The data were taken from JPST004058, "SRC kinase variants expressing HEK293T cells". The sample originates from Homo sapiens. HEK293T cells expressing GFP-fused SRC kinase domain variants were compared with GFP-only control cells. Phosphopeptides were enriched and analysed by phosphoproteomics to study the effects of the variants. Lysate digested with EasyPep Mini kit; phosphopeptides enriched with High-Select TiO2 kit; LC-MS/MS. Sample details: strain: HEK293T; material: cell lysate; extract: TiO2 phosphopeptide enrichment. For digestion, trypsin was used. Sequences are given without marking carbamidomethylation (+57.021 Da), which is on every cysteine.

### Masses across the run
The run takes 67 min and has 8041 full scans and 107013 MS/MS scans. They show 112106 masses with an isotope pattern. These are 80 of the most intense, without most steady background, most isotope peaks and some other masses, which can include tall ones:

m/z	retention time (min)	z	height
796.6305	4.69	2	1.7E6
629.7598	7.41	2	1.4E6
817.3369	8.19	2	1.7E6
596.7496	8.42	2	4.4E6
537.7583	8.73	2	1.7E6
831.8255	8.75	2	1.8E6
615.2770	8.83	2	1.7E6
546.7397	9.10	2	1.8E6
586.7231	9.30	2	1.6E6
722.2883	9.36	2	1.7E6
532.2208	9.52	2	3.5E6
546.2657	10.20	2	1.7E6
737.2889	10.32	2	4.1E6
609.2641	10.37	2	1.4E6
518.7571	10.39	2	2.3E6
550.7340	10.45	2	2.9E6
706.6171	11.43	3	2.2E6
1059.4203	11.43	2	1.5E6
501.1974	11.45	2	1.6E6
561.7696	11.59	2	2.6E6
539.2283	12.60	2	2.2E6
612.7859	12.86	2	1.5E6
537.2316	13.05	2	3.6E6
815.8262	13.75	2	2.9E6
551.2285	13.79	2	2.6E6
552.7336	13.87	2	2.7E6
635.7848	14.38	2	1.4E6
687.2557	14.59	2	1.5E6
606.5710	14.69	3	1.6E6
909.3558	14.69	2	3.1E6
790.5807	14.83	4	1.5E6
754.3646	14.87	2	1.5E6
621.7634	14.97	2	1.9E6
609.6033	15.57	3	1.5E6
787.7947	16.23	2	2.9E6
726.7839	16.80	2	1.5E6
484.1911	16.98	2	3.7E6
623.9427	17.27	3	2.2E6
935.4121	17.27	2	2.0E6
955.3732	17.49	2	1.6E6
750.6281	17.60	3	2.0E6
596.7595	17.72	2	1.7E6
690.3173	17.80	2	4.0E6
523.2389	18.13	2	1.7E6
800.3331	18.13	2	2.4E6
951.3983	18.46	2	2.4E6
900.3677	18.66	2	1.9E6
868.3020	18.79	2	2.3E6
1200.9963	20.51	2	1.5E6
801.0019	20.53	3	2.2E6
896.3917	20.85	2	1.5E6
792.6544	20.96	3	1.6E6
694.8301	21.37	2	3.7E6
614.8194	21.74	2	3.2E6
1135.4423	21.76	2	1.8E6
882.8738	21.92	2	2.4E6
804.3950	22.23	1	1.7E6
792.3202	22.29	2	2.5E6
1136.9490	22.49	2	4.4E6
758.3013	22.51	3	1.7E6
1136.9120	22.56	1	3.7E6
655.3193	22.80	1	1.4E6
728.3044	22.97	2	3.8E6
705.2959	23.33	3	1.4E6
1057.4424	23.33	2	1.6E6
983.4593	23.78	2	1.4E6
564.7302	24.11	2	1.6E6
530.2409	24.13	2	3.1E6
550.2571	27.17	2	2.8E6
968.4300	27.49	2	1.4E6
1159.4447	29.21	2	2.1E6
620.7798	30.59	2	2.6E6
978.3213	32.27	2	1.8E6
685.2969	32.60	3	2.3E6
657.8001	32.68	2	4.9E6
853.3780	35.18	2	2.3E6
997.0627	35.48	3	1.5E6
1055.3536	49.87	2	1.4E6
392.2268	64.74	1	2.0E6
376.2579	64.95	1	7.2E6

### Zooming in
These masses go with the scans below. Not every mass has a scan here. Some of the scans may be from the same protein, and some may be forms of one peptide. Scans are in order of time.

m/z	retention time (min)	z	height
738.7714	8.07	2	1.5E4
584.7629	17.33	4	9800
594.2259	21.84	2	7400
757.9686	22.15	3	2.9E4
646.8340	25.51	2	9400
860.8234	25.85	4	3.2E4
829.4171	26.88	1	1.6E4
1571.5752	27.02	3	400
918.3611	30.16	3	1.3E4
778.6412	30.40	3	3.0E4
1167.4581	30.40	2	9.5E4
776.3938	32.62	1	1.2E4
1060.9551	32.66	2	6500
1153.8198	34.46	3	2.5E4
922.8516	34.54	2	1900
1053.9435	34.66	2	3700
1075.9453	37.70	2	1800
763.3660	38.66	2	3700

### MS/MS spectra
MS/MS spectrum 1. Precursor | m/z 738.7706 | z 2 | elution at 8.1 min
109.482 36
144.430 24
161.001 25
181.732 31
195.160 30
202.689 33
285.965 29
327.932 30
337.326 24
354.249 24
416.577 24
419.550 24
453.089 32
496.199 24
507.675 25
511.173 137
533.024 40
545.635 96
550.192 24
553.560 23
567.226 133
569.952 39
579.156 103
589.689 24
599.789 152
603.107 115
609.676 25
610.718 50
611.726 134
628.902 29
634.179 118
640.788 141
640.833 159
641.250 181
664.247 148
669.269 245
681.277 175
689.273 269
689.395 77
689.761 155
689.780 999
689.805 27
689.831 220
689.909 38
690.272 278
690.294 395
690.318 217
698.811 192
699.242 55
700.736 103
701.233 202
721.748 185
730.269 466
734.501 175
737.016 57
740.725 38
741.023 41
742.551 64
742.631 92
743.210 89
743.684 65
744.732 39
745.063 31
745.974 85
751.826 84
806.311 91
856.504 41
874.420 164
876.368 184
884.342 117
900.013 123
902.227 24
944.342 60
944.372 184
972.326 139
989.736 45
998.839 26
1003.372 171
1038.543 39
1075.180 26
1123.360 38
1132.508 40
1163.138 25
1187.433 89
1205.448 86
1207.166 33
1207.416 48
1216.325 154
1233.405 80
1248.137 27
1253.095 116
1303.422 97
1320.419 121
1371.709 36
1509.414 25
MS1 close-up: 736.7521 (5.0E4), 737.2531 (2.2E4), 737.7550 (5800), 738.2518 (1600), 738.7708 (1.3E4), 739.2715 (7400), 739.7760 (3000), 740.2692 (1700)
Sequence: RSECNMCNT(ph)PK (0.70)
From: Zinc finger Ran-binding domain-containing protein 2 (ZRANB2, O95218), if the peptide is right
Peaks accounted for:
611.726  y10-H3PO4++
689.780  p-H3PO4++
699.242  y5
730.269  p-NH3++
944.342  y7
1233.405  b9
1303.422  y10-NH3
1320.419  y10

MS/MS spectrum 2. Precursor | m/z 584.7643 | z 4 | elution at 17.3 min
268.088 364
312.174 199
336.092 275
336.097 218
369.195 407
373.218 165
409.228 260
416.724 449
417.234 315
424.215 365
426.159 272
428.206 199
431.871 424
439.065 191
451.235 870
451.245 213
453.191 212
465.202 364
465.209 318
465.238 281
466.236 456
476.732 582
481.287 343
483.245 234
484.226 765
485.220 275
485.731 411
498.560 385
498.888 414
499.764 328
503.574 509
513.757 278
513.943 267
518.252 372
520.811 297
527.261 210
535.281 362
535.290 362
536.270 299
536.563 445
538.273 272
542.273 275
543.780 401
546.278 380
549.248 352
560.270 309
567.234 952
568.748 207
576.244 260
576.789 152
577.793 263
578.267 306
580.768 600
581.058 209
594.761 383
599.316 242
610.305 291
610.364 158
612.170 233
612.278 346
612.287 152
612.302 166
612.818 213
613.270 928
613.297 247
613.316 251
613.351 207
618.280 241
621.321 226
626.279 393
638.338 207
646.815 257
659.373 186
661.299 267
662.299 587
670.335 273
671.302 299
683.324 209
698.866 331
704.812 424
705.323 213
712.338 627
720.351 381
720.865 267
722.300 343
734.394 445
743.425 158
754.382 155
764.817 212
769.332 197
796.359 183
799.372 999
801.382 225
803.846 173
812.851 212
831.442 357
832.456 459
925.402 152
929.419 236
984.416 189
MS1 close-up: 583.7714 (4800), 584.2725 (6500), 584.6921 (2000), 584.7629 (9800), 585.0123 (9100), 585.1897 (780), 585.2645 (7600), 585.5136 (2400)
Sequence: RNSRTEEPT(ph)VASESVEN(deam)GHR (0.80)
From: Nuclear receptor coactivator 6 (NCOA6, Q14686), if the peptide is right
Peaks accounted for:
312.174  y2
369.195  y3
428.206  b7-H2O++
476.732  b8-H2O++
484.226  y4
485.731  b8++
527.261  b9-H3PO4++
560.270  p-H3PO4++++
567.234  b9-H2O++
576.244  b9++
576.789  b10-H3PO4++
612.302  b11-H3PO4++
613.270  y5
618.280  b16+++
661.299  b11++
683.324  y13-H3PO4++
704.812  b12++
712.338  y6
720.351  b13-H3PO4++
769.332  b13++
799.372  y7
803.846  b14-H2O++
812.851  b14++
984.416  b17++

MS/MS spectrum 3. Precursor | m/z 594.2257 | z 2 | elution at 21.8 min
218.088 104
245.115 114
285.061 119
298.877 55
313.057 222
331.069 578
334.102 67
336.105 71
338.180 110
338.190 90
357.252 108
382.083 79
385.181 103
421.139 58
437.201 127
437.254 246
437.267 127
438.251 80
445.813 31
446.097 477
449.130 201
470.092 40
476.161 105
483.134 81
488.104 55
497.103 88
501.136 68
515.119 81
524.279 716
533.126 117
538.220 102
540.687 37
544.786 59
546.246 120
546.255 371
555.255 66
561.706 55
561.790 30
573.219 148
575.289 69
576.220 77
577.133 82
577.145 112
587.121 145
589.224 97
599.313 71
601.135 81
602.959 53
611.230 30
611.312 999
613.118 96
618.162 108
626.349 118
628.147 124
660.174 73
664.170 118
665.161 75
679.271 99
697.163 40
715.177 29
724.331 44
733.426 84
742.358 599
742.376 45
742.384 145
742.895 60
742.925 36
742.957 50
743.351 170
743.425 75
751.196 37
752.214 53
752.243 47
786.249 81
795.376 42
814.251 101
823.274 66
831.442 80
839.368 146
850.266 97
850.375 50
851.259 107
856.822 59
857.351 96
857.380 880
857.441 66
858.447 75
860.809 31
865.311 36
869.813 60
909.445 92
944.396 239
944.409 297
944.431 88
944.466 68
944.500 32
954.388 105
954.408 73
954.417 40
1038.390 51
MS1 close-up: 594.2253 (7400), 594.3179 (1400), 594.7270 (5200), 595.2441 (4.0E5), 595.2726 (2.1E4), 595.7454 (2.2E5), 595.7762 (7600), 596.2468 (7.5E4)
Sequence: Y(ph)SDMSSVYR (0.99)
From: BMP-2-inducible protein kinase (BMP2K, Q9NSY1)
Peaks accounted for:
313.057  b2-H2O
331.069  b2
338.180  y2
421.139  int(SDMS)
437.201  int(SSVY)
437.254  y3
446.097  b3
524.279  y4
577.133  b4
611.312  y5
664.170  b5
724.331  y6-H2O
742.358  y6
751.196  b6
839.368  y7-H2O
850.266  b7
857.380  y7
944.409  y8

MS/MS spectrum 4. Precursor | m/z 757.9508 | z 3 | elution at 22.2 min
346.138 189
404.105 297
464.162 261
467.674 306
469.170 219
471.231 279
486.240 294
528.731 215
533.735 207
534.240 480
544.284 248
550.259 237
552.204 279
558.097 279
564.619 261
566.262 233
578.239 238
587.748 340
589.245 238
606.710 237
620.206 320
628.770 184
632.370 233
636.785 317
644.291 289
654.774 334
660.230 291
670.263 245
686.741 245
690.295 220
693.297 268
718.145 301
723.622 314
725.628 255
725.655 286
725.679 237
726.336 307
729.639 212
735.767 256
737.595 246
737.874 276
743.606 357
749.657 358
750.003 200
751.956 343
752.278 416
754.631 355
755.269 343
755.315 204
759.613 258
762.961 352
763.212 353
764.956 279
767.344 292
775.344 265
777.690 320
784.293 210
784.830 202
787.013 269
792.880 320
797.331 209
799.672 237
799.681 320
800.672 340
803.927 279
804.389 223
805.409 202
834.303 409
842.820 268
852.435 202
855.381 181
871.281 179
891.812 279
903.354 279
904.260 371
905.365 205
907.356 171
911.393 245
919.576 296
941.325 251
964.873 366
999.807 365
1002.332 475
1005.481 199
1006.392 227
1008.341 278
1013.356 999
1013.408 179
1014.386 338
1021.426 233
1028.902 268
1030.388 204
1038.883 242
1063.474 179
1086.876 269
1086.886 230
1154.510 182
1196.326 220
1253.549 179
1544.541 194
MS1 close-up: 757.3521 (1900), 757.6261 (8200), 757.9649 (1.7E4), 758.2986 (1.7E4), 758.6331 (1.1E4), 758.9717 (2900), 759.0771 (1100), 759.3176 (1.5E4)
Sequence: VFDDESDEKEDEEY(ph)ADEK (0.90)
From: 17S U2 SnRNP complex component HTATSF1 (HTATSF1, O43719)
Peaks accounted for:
751.956  p-H2O+++
752.278  p-NH3+++
784.293  b13++
834.303  y6
941.325  b15++
1013.356  y16++
1086.886  y17++

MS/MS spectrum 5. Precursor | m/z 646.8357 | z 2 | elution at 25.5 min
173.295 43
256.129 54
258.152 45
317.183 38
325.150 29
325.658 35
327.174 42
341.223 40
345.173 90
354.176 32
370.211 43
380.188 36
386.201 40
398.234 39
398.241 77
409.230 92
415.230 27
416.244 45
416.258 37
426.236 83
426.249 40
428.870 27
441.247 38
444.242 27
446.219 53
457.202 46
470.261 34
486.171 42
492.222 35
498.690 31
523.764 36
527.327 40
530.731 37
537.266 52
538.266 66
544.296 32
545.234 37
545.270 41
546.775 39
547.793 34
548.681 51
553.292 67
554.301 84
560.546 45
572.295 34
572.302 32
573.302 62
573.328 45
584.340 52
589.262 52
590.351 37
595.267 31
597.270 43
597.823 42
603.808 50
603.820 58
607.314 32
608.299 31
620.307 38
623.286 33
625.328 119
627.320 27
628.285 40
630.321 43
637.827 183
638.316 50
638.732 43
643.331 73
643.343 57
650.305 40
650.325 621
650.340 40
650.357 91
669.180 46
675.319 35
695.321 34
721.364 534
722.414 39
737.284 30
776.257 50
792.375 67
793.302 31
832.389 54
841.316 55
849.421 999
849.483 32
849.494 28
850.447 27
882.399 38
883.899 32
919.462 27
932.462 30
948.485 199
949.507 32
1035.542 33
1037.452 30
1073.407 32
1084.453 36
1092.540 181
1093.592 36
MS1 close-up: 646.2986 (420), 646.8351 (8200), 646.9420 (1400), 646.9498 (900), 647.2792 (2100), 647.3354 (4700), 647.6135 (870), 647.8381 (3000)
Sequence: SLGSVQAPSYGAR (0.85)
From: Keratin, type I cytoskeletal 18 (KRT18, P05783) (or a close relative)
Peaks accounted for:
256.129  int(APS)
317.183  a4
345.173  b4
386.201  int(SVQA)
426.236  b5-H2O
444.242  b5
538.266  y11-NH3++
546.775  y11++
554.301  b6-H2O
572.302  b6
625.328  b7-H2O
637.827  p-H2O++
638.316  p-NH3++
643.343  b7
650.325  y6
721.364  y7
832.389  y8-NH3
849.421  y8
948.485  y9
1092.540  y11

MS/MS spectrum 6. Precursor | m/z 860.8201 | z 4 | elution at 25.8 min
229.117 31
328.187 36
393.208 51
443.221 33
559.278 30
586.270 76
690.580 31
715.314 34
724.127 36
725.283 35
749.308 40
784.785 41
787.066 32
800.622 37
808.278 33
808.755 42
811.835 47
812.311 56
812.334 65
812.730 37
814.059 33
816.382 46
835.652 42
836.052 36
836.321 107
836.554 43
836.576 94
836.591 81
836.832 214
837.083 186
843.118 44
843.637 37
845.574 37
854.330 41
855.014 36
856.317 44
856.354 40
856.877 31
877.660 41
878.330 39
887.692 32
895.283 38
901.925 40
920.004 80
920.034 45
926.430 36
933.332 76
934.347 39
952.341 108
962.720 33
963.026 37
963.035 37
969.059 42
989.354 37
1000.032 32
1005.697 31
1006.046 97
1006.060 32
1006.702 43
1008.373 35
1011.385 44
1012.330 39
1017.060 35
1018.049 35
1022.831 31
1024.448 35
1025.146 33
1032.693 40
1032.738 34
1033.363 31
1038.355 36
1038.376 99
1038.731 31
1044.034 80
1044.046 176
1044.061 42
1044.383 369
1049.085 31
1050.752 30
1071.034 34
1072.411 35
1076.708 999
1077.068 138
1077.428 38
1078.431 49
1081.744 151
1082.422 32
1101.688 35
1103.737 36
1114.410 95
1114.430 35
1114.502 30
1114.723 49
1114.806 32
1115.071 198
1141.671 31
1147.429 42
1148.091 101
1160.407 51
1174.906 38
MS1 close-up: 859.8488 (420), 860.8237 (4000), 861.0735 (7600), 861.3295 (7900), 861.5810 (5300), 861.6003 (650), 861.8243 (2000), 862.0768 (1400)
Sequence: VLDEEGSEREFDEDSDEKEEEEDT(ph)Y(ph)EK (0.20); VLDEEGSEREFDEDS(ph)DEKEEEEDTY(ph)EK (0.15); VLDEEGS(ph)EREFDEDSDEKEEEEDTY(ph)EK (0.15)
The peaks do not settle the modification site.
From: 17S U2 SnRNP complex component HTATSF1 (HTATSF1, O43719), if the peptide is right
Peaks accounted for (first sequence):
328.187  b3
586.270  b5
836.052  y26++++
836.321  p-H3PO4++++
836.576  p-H3PO4++++ M+1
836.832  p-H3PO4++++ M+2
837.083  p-H3PO4++++ M+3
856.317  p-H2O++++
933.332  y21+++
952.341  y22+++
1038.376  y24+++
1076.708  y25+++
1114.410  y26+++
1147.429  p+++

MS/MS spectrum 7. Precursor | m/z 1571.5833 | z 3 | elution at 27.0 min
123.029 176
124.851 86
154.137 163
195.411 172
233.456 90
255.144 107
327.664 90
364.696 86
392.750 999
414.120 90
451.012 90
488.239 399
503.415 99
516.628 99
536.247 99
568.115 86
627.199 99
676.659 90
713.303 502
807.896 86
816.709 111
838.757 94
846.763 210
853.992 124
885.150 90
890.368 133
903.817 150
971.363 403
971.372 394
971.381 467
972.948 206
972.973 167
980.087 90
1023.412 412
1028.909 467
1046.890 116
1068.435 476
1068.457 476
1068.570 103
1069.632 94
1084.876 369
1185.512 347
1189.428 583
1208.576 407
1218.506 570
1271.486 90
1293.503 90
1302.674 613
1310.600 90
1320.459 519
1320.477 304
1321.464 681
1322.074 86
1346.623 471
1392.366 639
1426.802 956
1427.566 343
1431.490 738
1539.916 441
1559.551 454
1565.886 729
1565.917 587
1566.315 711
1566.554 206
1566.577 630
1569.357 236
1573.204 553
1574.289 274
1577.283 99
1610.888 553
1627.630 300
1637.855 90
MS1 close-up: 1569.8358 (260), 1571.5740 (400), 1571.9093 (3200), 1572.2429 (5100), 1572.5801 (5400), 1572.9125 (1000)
Sequence: VEEEPEEEPEETAEDTTEDTEQDEDEEM(ox)DVGTDEEEET(ph)AK (0.50); VEEEPEEEPEETAEDTTEDTEQDEDEEM(ox)DVGT(ph)DEEEETAK (0.05)
The peaks do not settle the modification site.
From: Endoplasmin (HSP90B1, P14625), if the peptide is right
Peaks accounted for (first sequence):
713.303  b6
971.381  b8
1068.435  b9
1320.459  y22++
1427.566  b12

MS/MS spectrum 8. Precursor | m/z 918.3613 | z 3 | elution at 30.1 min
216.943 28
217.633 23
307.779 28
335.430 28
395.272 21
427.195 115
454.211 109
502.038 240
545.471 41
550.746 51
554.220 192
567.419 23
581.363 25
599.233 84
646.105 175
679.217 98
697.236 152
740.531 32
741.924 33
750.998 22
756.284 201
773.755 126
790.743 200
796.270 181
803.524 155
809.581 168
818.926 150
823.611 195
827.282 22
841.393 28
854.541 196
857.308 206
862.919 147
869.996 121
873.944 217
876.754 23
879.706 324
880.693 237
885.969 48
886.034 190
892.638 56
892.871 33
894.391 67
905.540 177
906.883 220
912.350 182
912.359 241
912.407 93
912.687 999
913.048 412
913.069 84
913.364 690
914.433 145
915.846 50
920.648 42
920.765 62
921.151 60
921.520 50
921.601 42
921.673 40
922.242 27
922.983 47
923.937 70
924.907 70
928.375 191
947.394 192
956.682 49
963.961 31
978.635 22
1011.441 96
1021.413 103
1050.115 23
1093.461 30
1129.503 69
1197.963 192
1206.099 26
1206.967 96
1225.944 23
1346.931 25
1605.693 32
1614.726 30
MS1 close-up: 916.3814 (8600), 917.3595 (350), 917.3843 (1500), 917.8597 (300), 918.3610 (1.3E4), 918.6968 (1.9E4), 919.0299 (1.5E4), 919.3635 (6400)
Sequence: ENVEY(ph)IEREES(ph)DGEYDEFGRK (0.55)
From: Zinc finger Ran-binding domain-containing protein 2 (ZRANB2, O95218), if the peptide is right
Peaks accounted for:
550.746  y9++
756.284  y12++
827.282  b12++
912.359  p-H2O+++
912.687  p-NH3+++
914.433  y7
1225.944  b19++

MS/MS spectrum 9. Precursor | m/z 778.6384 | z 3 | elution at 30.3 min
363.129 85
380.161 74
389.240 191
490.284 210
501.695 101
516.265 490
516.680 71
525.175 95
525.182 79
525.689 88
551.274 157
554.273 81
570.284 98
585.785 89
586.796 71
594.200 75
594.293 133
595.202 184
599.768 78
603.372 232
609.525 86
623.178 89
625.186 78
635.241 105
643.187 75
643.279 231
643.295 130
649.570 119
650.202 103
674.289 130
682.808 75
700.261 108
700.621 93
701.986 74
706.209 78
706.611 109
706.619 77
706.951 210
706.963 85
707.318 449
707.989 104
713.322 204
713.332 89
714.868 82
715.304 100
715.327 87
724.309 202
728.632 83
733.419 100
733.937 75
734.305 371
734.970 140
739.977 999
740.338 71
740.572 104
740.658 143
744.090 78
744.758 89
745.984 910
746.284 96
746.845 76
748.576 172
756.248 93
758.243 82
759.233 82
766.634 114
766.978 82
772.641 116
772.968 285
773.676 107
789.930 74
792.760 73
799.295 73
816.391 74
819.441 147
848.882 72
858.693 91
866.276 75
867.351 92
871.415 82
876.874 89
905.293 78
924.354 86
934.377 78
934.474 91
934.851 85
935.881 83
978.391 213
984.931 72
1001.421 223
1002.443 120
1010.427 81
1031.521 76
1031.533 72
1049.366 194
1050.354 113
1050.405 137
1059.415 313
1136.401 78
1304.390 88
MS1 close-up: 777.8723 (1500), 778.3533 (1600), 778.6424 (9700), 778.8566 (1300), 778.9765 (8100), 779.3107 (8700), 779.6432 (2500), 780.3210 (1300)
Sequence: DTY(ph)SDRSGSSS(ph)PDSEITELK (0.70); DTYSDRS(ph)GSSS(ph)PDSEITELK (0.10); DTYS(ph)DRSGSSS(ph)PDSEITELK (0.05)
The peaks do not settle the modification site.
From: CTP synthase 1 (CTPS1, P17812)
Peaks accounted for (first sequence):
389.240  y3
490.284  y4
516.265  y9++
525.182  b9++
594.293  y11-H3PO4++
599.768  y10++
603.372  y5
643.187  b11-H2O++
643.279  y11++
643.295  int(PDSEIT)
706.619  y18+++
715.304  y13++
745.984  p-H3PO4+++
758.243  b13++
772.641  p-H2O+++
772.968  p-NH3+++
792.760  b14-H2O++
819.441  y7
866.276  b15++
905.293  b7
924.354  b17-H3PO4++
934.474  y8
1010.427  y18-H3PO4++
1031.521  y9
1049.366  b9
1050.405  y18-H2O++
1059.415  y18++
1136.401  b10

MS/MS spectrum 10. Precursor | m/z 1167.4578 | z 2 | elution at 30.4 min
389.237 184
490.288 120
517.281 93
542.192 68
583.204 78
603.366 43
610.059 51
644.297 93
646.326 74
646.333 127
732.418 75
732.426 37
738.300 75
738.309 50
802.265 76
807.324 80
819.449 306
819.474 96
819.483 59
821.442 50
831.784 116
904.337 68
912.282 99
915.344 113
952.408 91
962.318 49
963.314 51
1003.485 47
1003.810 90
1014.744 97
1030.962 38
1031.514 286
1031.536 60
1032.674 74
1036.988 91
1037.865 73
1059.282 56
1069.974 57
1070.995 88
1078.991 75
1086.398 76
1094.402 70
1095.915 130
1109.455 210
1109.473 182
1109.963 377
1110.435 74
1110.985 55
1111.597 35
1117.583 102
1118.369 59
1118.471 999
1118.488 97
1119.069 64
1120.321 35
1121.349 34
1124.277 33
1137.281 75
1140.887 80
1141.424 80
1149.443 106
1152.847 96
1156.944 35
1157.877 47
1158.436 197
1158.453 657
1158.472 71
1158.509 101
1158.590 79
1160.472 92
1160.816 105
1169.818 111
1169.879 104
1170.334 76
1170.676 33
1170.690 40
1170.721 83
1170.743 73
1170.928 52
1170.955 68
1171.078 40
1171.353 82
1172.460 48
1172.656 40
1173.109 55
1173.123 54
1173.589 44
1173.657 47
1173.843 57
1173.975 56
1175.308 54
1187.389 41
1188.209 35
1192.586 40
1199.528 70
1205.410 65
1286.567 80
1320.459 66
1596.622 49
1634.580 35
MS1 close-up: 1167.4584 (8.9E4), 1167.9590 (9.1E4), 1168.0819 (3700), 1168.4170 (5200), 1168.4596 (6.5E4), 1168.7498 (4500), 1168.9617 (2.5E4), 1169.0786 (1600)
Sequence: DTYSDRS(ph)GSS(ph)SPDSEITELK (0.30); DTYSDRS(ph)GSSS(ph)PDSEITELK (0.20); DTYSDRSGSS(ph)S(ph)PDSEITELK (0.10); DTYSDRSGS(ph)S(ph)SPDSEITELK (0.10)
The peaks do not settle the modification site.
From: CTP synthase 1 (CTPS1, P17812), if the peptide is right
Peaks accounted for (first sequence):
389.237  y3
490.288  y4
603.366  y5
732.418  y6
738.309  b6
807.324  b7-H3PO4
819.449  y7
962.318  b8
963.314  b8 M+1
1031.536  y9
1037.865  b18++
1094.402  b19++
1109.963  y19++
1118.369  b10-H3PO4
1118.471  p-H3PO4++
1158.453  p-H2O++
1205.410  b11-H3PO4
1596.622  y14

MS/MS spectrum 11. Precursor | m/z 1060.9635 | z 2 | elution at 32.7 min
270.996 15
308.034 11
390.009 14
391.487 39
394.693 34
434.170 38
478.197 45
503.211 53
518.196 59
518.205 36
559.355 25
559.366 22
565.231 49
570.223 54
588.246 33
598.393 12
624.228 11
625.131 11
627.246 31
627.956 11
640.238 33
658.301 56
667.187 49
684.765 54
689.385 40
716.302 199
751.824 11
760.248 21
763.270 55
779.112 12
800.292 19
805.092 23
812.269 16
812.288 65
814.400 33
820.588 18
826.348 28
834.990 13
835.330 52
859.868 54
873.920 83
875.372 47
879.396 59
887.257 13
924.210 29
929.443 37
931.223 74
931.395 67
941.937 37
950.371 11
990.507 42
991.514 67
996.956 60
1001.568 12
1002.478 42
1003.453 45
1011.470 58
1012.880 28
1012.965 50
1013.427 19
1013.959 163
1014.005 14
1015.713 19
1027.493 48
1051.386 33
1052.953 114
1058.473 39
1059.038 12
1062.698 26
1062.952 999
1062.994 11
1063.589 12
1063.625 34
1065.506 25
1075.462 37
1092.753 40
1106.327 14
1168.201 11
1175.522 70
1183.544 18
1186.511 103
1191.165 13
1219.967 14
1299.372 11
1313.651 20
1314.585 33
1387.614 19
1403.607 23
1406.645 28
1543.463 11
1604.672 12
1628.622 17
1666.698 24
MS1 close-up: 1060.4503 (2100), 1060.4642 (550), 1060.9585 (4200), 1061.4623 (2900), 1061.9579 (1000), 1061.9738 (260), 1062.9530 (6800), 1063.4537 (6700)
Sequence: SFENSPGDLGNSSLPTAGY(ph)K (0.90)
From: Protein AF-10 (MLLT10, P55197)
Peaks accounted for:
478.197  b4
518.205  y4
565.231  b5
716.302  y6
879.396  y17++
1003.453  y9
1387.614  b14-H2O

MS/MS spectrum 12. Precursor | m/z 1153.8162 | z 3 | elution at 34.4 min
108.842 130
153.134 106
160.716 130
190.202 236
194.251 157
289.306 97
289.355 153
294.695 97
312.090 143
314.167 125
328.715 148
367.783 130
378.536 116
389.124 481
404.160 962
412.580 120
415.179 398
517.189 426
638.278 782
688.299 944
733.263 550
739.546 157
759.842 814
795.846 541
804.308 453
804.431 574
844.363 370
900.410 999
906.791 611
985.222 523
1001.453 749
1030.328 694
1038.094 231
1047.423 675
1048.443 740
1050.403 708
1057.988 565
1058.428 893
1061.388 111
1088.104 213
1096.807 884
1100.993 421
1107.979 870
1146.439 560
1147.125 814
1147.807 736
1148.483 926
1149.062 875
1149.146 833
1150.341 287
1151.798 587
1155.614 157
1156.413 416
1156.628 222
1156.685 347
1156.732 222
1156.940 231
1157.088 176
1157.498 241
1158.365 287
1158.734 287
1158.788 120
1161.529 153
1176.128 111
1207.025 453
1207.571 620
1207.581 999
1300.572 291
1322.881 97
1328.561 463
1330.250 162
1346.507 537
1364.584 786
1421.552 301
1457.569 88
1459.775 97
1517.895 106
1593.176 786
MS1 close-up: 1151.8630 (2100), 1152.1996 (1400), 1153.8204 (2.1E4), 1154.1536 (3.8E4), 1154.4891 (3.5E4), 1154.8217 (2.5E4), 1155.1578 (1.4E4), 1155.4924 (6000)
Sequence: DGDTQTDAGGEPDSLGQQPTDTPY(ph)EWDLDKK (0.85)
From: 17S U2 SnRNP complex component HTATSF1 (HTATSF1, O43719)
Peaks accounted for:
389.124  b4
517.189  b5
733.263  b7
795.846  y12++
804.308  b8
804.431  y6
844.363  y13++
1100.993  y18++
1147.807  p-H2O+++
1207.025  y20++
1328.561  y23++
1346.507  b14

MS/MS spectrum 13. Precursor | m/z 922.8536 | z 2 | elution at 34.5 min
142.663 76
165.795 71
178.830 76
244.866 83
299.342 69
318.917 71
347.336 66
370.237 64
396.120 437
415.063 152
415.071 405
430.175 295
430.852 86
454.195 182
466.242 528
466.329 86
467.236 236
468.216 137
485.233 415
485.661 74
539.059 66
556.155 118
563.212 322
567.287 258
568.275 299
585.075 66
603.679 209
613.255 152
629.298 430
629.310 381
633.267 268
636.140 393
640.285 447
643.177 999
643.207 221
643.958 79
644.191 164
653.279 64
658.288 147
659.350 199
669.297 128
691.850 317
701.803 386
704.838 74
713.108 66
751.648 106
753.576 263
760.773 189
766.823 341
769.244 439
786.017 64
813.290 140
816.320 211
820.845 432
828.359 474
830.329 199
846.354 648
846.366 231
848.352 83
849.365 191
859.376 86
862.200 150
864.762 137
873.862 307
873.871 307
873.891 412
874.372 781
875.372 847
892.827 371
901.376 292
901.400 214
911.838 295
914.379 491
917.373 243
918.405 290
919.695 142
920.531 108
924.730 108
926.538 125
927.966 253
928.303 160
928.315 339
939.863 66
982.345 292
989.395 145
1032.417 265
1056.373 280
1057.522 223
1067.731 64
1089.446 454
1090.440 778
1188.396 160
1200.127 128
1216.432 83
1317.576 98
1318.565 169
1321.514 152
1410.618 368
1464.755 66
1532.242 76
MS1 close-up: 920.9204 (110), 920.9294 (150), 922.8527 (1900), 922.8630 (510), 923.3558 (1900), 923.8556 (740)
Sequence: S(ph)CSLDLGDAGCYGYAR (0.85); SCS(ph)LDLGDAGCYGYAR (0.15)
The peaks do not settle the modification site.
From: Leucine-rich repeat and fibronectin type-III domain-containing protein 4 (LRFN4, Q6PJG9)
Peaks accounted for (first sequence):
415.071  b3
430.175  b4-H3PO4
466.242  y4
629.310  y5
643.177  b5
658.288  b6-H3PO4
813.290  b7
830.329  b8-H3PO4
846.354  y7
873.862  p-H3PO4++
901.376  b9-H3PO4
928.315  b8
1032.417  y9
1056.373  b10
1089.446  y10
1317.576  y12

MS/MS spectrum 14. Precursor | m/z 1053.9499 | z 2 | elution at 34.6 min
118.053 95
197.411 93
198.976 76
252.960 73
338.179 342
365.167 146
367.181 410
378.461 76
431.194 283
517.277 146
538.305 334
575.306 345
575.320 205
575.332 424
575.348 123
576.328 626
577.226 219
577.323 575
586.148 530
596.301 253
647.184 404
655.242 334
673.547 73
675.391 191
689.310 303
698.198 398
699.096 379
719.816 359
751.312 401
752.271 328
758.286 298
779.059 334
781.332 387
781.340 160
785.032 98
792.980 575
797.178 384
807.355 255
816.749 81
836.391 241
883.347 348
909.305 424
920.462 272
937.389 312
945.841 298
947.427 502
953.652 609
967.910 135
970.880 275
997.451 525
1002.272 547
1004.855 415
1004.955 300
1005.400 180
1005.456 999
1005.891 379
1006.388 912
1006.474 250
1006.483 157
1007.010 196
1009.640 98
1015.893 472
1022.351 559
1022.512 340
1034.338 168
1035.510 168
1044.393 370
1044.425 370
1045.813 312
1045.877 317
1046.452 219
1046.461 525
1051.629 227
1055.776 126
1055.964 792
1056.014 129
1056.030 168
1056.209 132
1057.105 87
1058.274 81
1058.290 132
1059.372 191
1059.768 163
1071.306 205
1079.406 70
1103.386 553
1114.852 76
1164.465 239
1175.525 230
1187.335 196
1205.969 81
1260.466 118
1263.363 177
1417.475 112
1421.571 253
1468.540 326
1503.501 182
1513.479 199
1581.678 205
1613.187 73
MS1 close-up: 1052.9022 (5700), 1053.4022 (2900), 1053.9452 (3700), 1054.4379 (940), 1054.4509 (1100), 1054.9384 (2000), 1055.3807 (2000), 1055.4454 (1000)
Sequence: ISHSLY(ph)SGIEGLDESPS(ph)R (0.45); ISHSLY(ph)SGIEGLDES(ph)PSR (0.45)
The peaks do not settle the modification site.
From: Partitioning defective 3 homolog (PARD3, Q8TEW0)
Peaks accounted for (first sequence):
338.179  b3
538.305  b5
655.242  y5
752.271  y6-H2O
781.332  b6
883.347  y7
1004.955  p-H3PO4++
1581.678  b14

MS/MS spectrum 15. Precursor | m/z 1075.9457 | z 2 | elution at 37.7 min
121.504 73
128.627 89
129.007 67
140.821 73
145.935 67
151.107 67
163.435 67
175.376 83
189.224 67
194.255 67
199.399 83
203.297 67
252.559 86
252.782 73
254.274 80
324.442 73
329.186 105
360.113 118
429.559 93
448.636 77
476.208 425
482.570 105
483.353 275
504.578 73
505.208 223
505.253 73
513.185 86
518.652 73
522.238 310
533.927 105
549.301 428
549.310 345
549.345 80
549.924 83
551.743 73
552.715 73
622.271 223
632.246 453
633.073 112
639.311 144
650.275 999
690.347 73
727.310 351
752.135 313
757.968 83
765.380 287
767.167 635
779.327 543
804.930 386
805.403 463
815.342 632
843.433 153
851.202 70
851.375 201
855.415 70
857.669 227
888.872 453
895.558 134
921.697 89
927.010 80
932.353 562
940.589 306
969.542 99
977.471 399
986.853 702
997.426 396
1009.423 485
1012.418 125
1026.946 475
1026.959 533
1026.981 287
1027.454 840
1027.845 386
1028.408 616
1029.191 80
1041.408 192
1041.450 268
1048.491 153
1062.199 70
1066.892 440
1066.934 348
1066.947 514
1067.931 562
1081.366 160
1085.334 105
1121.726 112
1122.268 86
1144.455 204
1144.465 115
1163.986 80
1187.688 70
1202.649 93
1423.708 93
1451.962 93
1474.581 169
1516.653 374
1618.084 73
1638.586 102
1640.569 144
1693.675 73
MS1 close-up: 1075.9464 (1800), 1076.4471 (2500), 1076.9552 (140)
Sequence: SASEFQELDS(ph)PDDTMGTIK (0.90)
From: Mitogen-activated protein kinase kinase kinase kinase 2 (MAP4K2, Q12851)
Peaks accounted for:
549.310  y5
650.275  b6
765.380  y7
779.327  b7
815.342  y14++
888.872  y15++
977.471  y9
1026.959  p-H3PO4++
1027.454  p-H3PO4++ M+1
1066.934  p-H2O++
1144.455  y10

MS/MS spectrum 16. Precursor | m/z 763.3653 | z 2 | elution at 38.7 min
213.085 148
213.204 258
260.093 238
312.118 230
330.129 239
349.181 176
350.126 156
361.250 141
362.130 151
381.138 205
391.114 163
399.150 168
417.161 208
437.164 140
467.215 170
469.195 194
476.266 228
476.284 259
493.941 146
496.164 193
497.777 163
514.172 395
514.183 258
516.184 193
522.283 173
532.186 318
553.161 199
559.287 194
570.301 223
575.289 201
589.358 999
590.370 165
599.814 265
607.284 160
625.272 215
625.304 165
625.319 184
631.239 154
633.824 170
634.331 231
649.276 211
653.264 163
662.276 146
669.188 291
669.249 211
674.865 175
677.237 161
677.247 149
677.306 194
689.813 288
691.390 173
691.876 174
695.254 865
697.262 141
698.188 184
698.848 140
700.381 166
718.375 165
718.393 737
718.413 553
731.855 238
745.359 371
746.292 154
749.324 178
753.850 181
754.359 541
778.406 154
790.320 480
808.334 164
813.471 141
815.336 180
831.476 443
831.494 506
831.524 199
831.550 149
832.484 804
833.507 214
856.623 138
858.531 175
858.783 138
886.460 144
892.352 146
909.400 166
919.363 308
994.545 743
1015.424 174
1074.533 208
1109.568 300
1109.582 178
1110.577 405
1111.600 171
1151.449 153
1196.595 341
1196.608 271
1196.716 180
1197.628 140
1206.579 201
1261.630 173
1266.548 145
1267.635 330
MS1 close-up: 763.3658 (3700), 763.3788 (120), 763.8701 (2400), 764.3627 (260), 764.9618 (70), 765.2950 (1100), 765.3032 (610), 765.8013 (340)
Sequence: EEASDYLELDTIK (0.99)
From: Endoplasmin (HSP90B1, P14625)
Peaks accounted for:
312.118  b3-H2O
330.129  b3
361.250  y3
399.150  b4-H2O
417.161  b4
437.164  int(ASDY)
476.266  y4
497.777  y8++
514.183  b5-H2O
532.186  b5
589.358  y5
625.319  y11-H2O++
634.331  y11++
677.237  b6-H2O
695.254  b6
698.848  y12++
700.381  y6-H2O
718.393  y6
754.359  p-H2O++
790.320  b7-H2O
808.334  b7
813.471  y7-H2O
831.476  y7
919.363  b8-H2O
994.545  y8
1109.568  y9
1110.577  y9 M+1
1196.608  y10
1266.548  b11
1267.635  y11

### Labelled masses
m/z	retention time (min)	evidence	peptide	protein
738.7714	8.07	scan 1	RSECNMCNT(ph)PK (uncertain)	ZRANB2, if the peptide is right
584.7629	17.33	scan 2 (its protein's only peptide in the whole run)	RNSRTEEPT(ph)VASESVEN(deam)GHR (uncertain)	NCOA6, if the peptide is right (rests on one peptide)
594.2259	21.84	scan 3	Y(ph)SDMSSVYR	BMP2K
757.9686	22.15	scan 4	VFDDESDEKEDEEY(ph)ADEK	HTATSF1
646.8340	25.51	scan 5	SLGSVQAPSYGAR	KRT18 (or a close relative)
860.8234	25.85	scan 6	VLDEEGSEREFDEDSDEKEEEEDT(ph)Y(ph)EK (only a guess)	HTATSF1, if the peptide is right
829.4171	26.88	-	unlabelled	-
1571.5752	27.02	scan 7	VEEEPEEEPEETAEDTTEDTEQDEDEEM(ox)DVGTDEEEET(ph)AK (uncertain)	HSP90B1, if the peptide is right
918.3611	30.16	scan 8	ENVEY(ph)IEREES(ph)DGEYDEFGRK (uncertain)	ZRANB2, if the peptide is right
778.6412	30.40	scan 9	DTY(ph)SDRSGSSS(ph)PDSEITELK (site uncertain)	CTPS1
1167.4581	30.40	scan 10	DTYSDRS(ph)GSS(ph)SPDSEITELK (only a guess)	CTPS1, if the peptide is right
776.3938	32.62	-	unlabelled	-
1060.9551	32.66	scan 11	SFENSPGDLGNSSLPTAGY(ph)K	MLLT10
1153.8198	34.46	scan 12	DGDTQTDAGGEPDSLGQQPTDTPY(ph)EWDLDKK	HTATSF1
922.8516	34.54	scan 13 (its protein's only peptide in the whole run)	S(ph)CSLDLGDAGCYGYAR (site uncertain)	LRFN4 (rests on one peptide)
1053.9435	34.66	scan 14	ISHSLY(ph)SGIEGLDESPS(ph)R (site uncertain)	PARD3
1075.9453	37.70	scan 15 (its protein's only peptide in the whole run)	SASEFQELDS(ph)PDDTMGTIK	MAP4K2 (rests on one peptide)
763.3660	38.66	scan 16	EEASDYLELDTIK	HSP90B1

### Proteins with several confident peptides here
- Scans 4 and 12: 2 peptides of 17S U2 SnRNP complex component HTATSF1 (HTATSF1, O43719). These scans cover residues 27-57 and 637-654 of its 755 residues. Scan 6 may belong here too.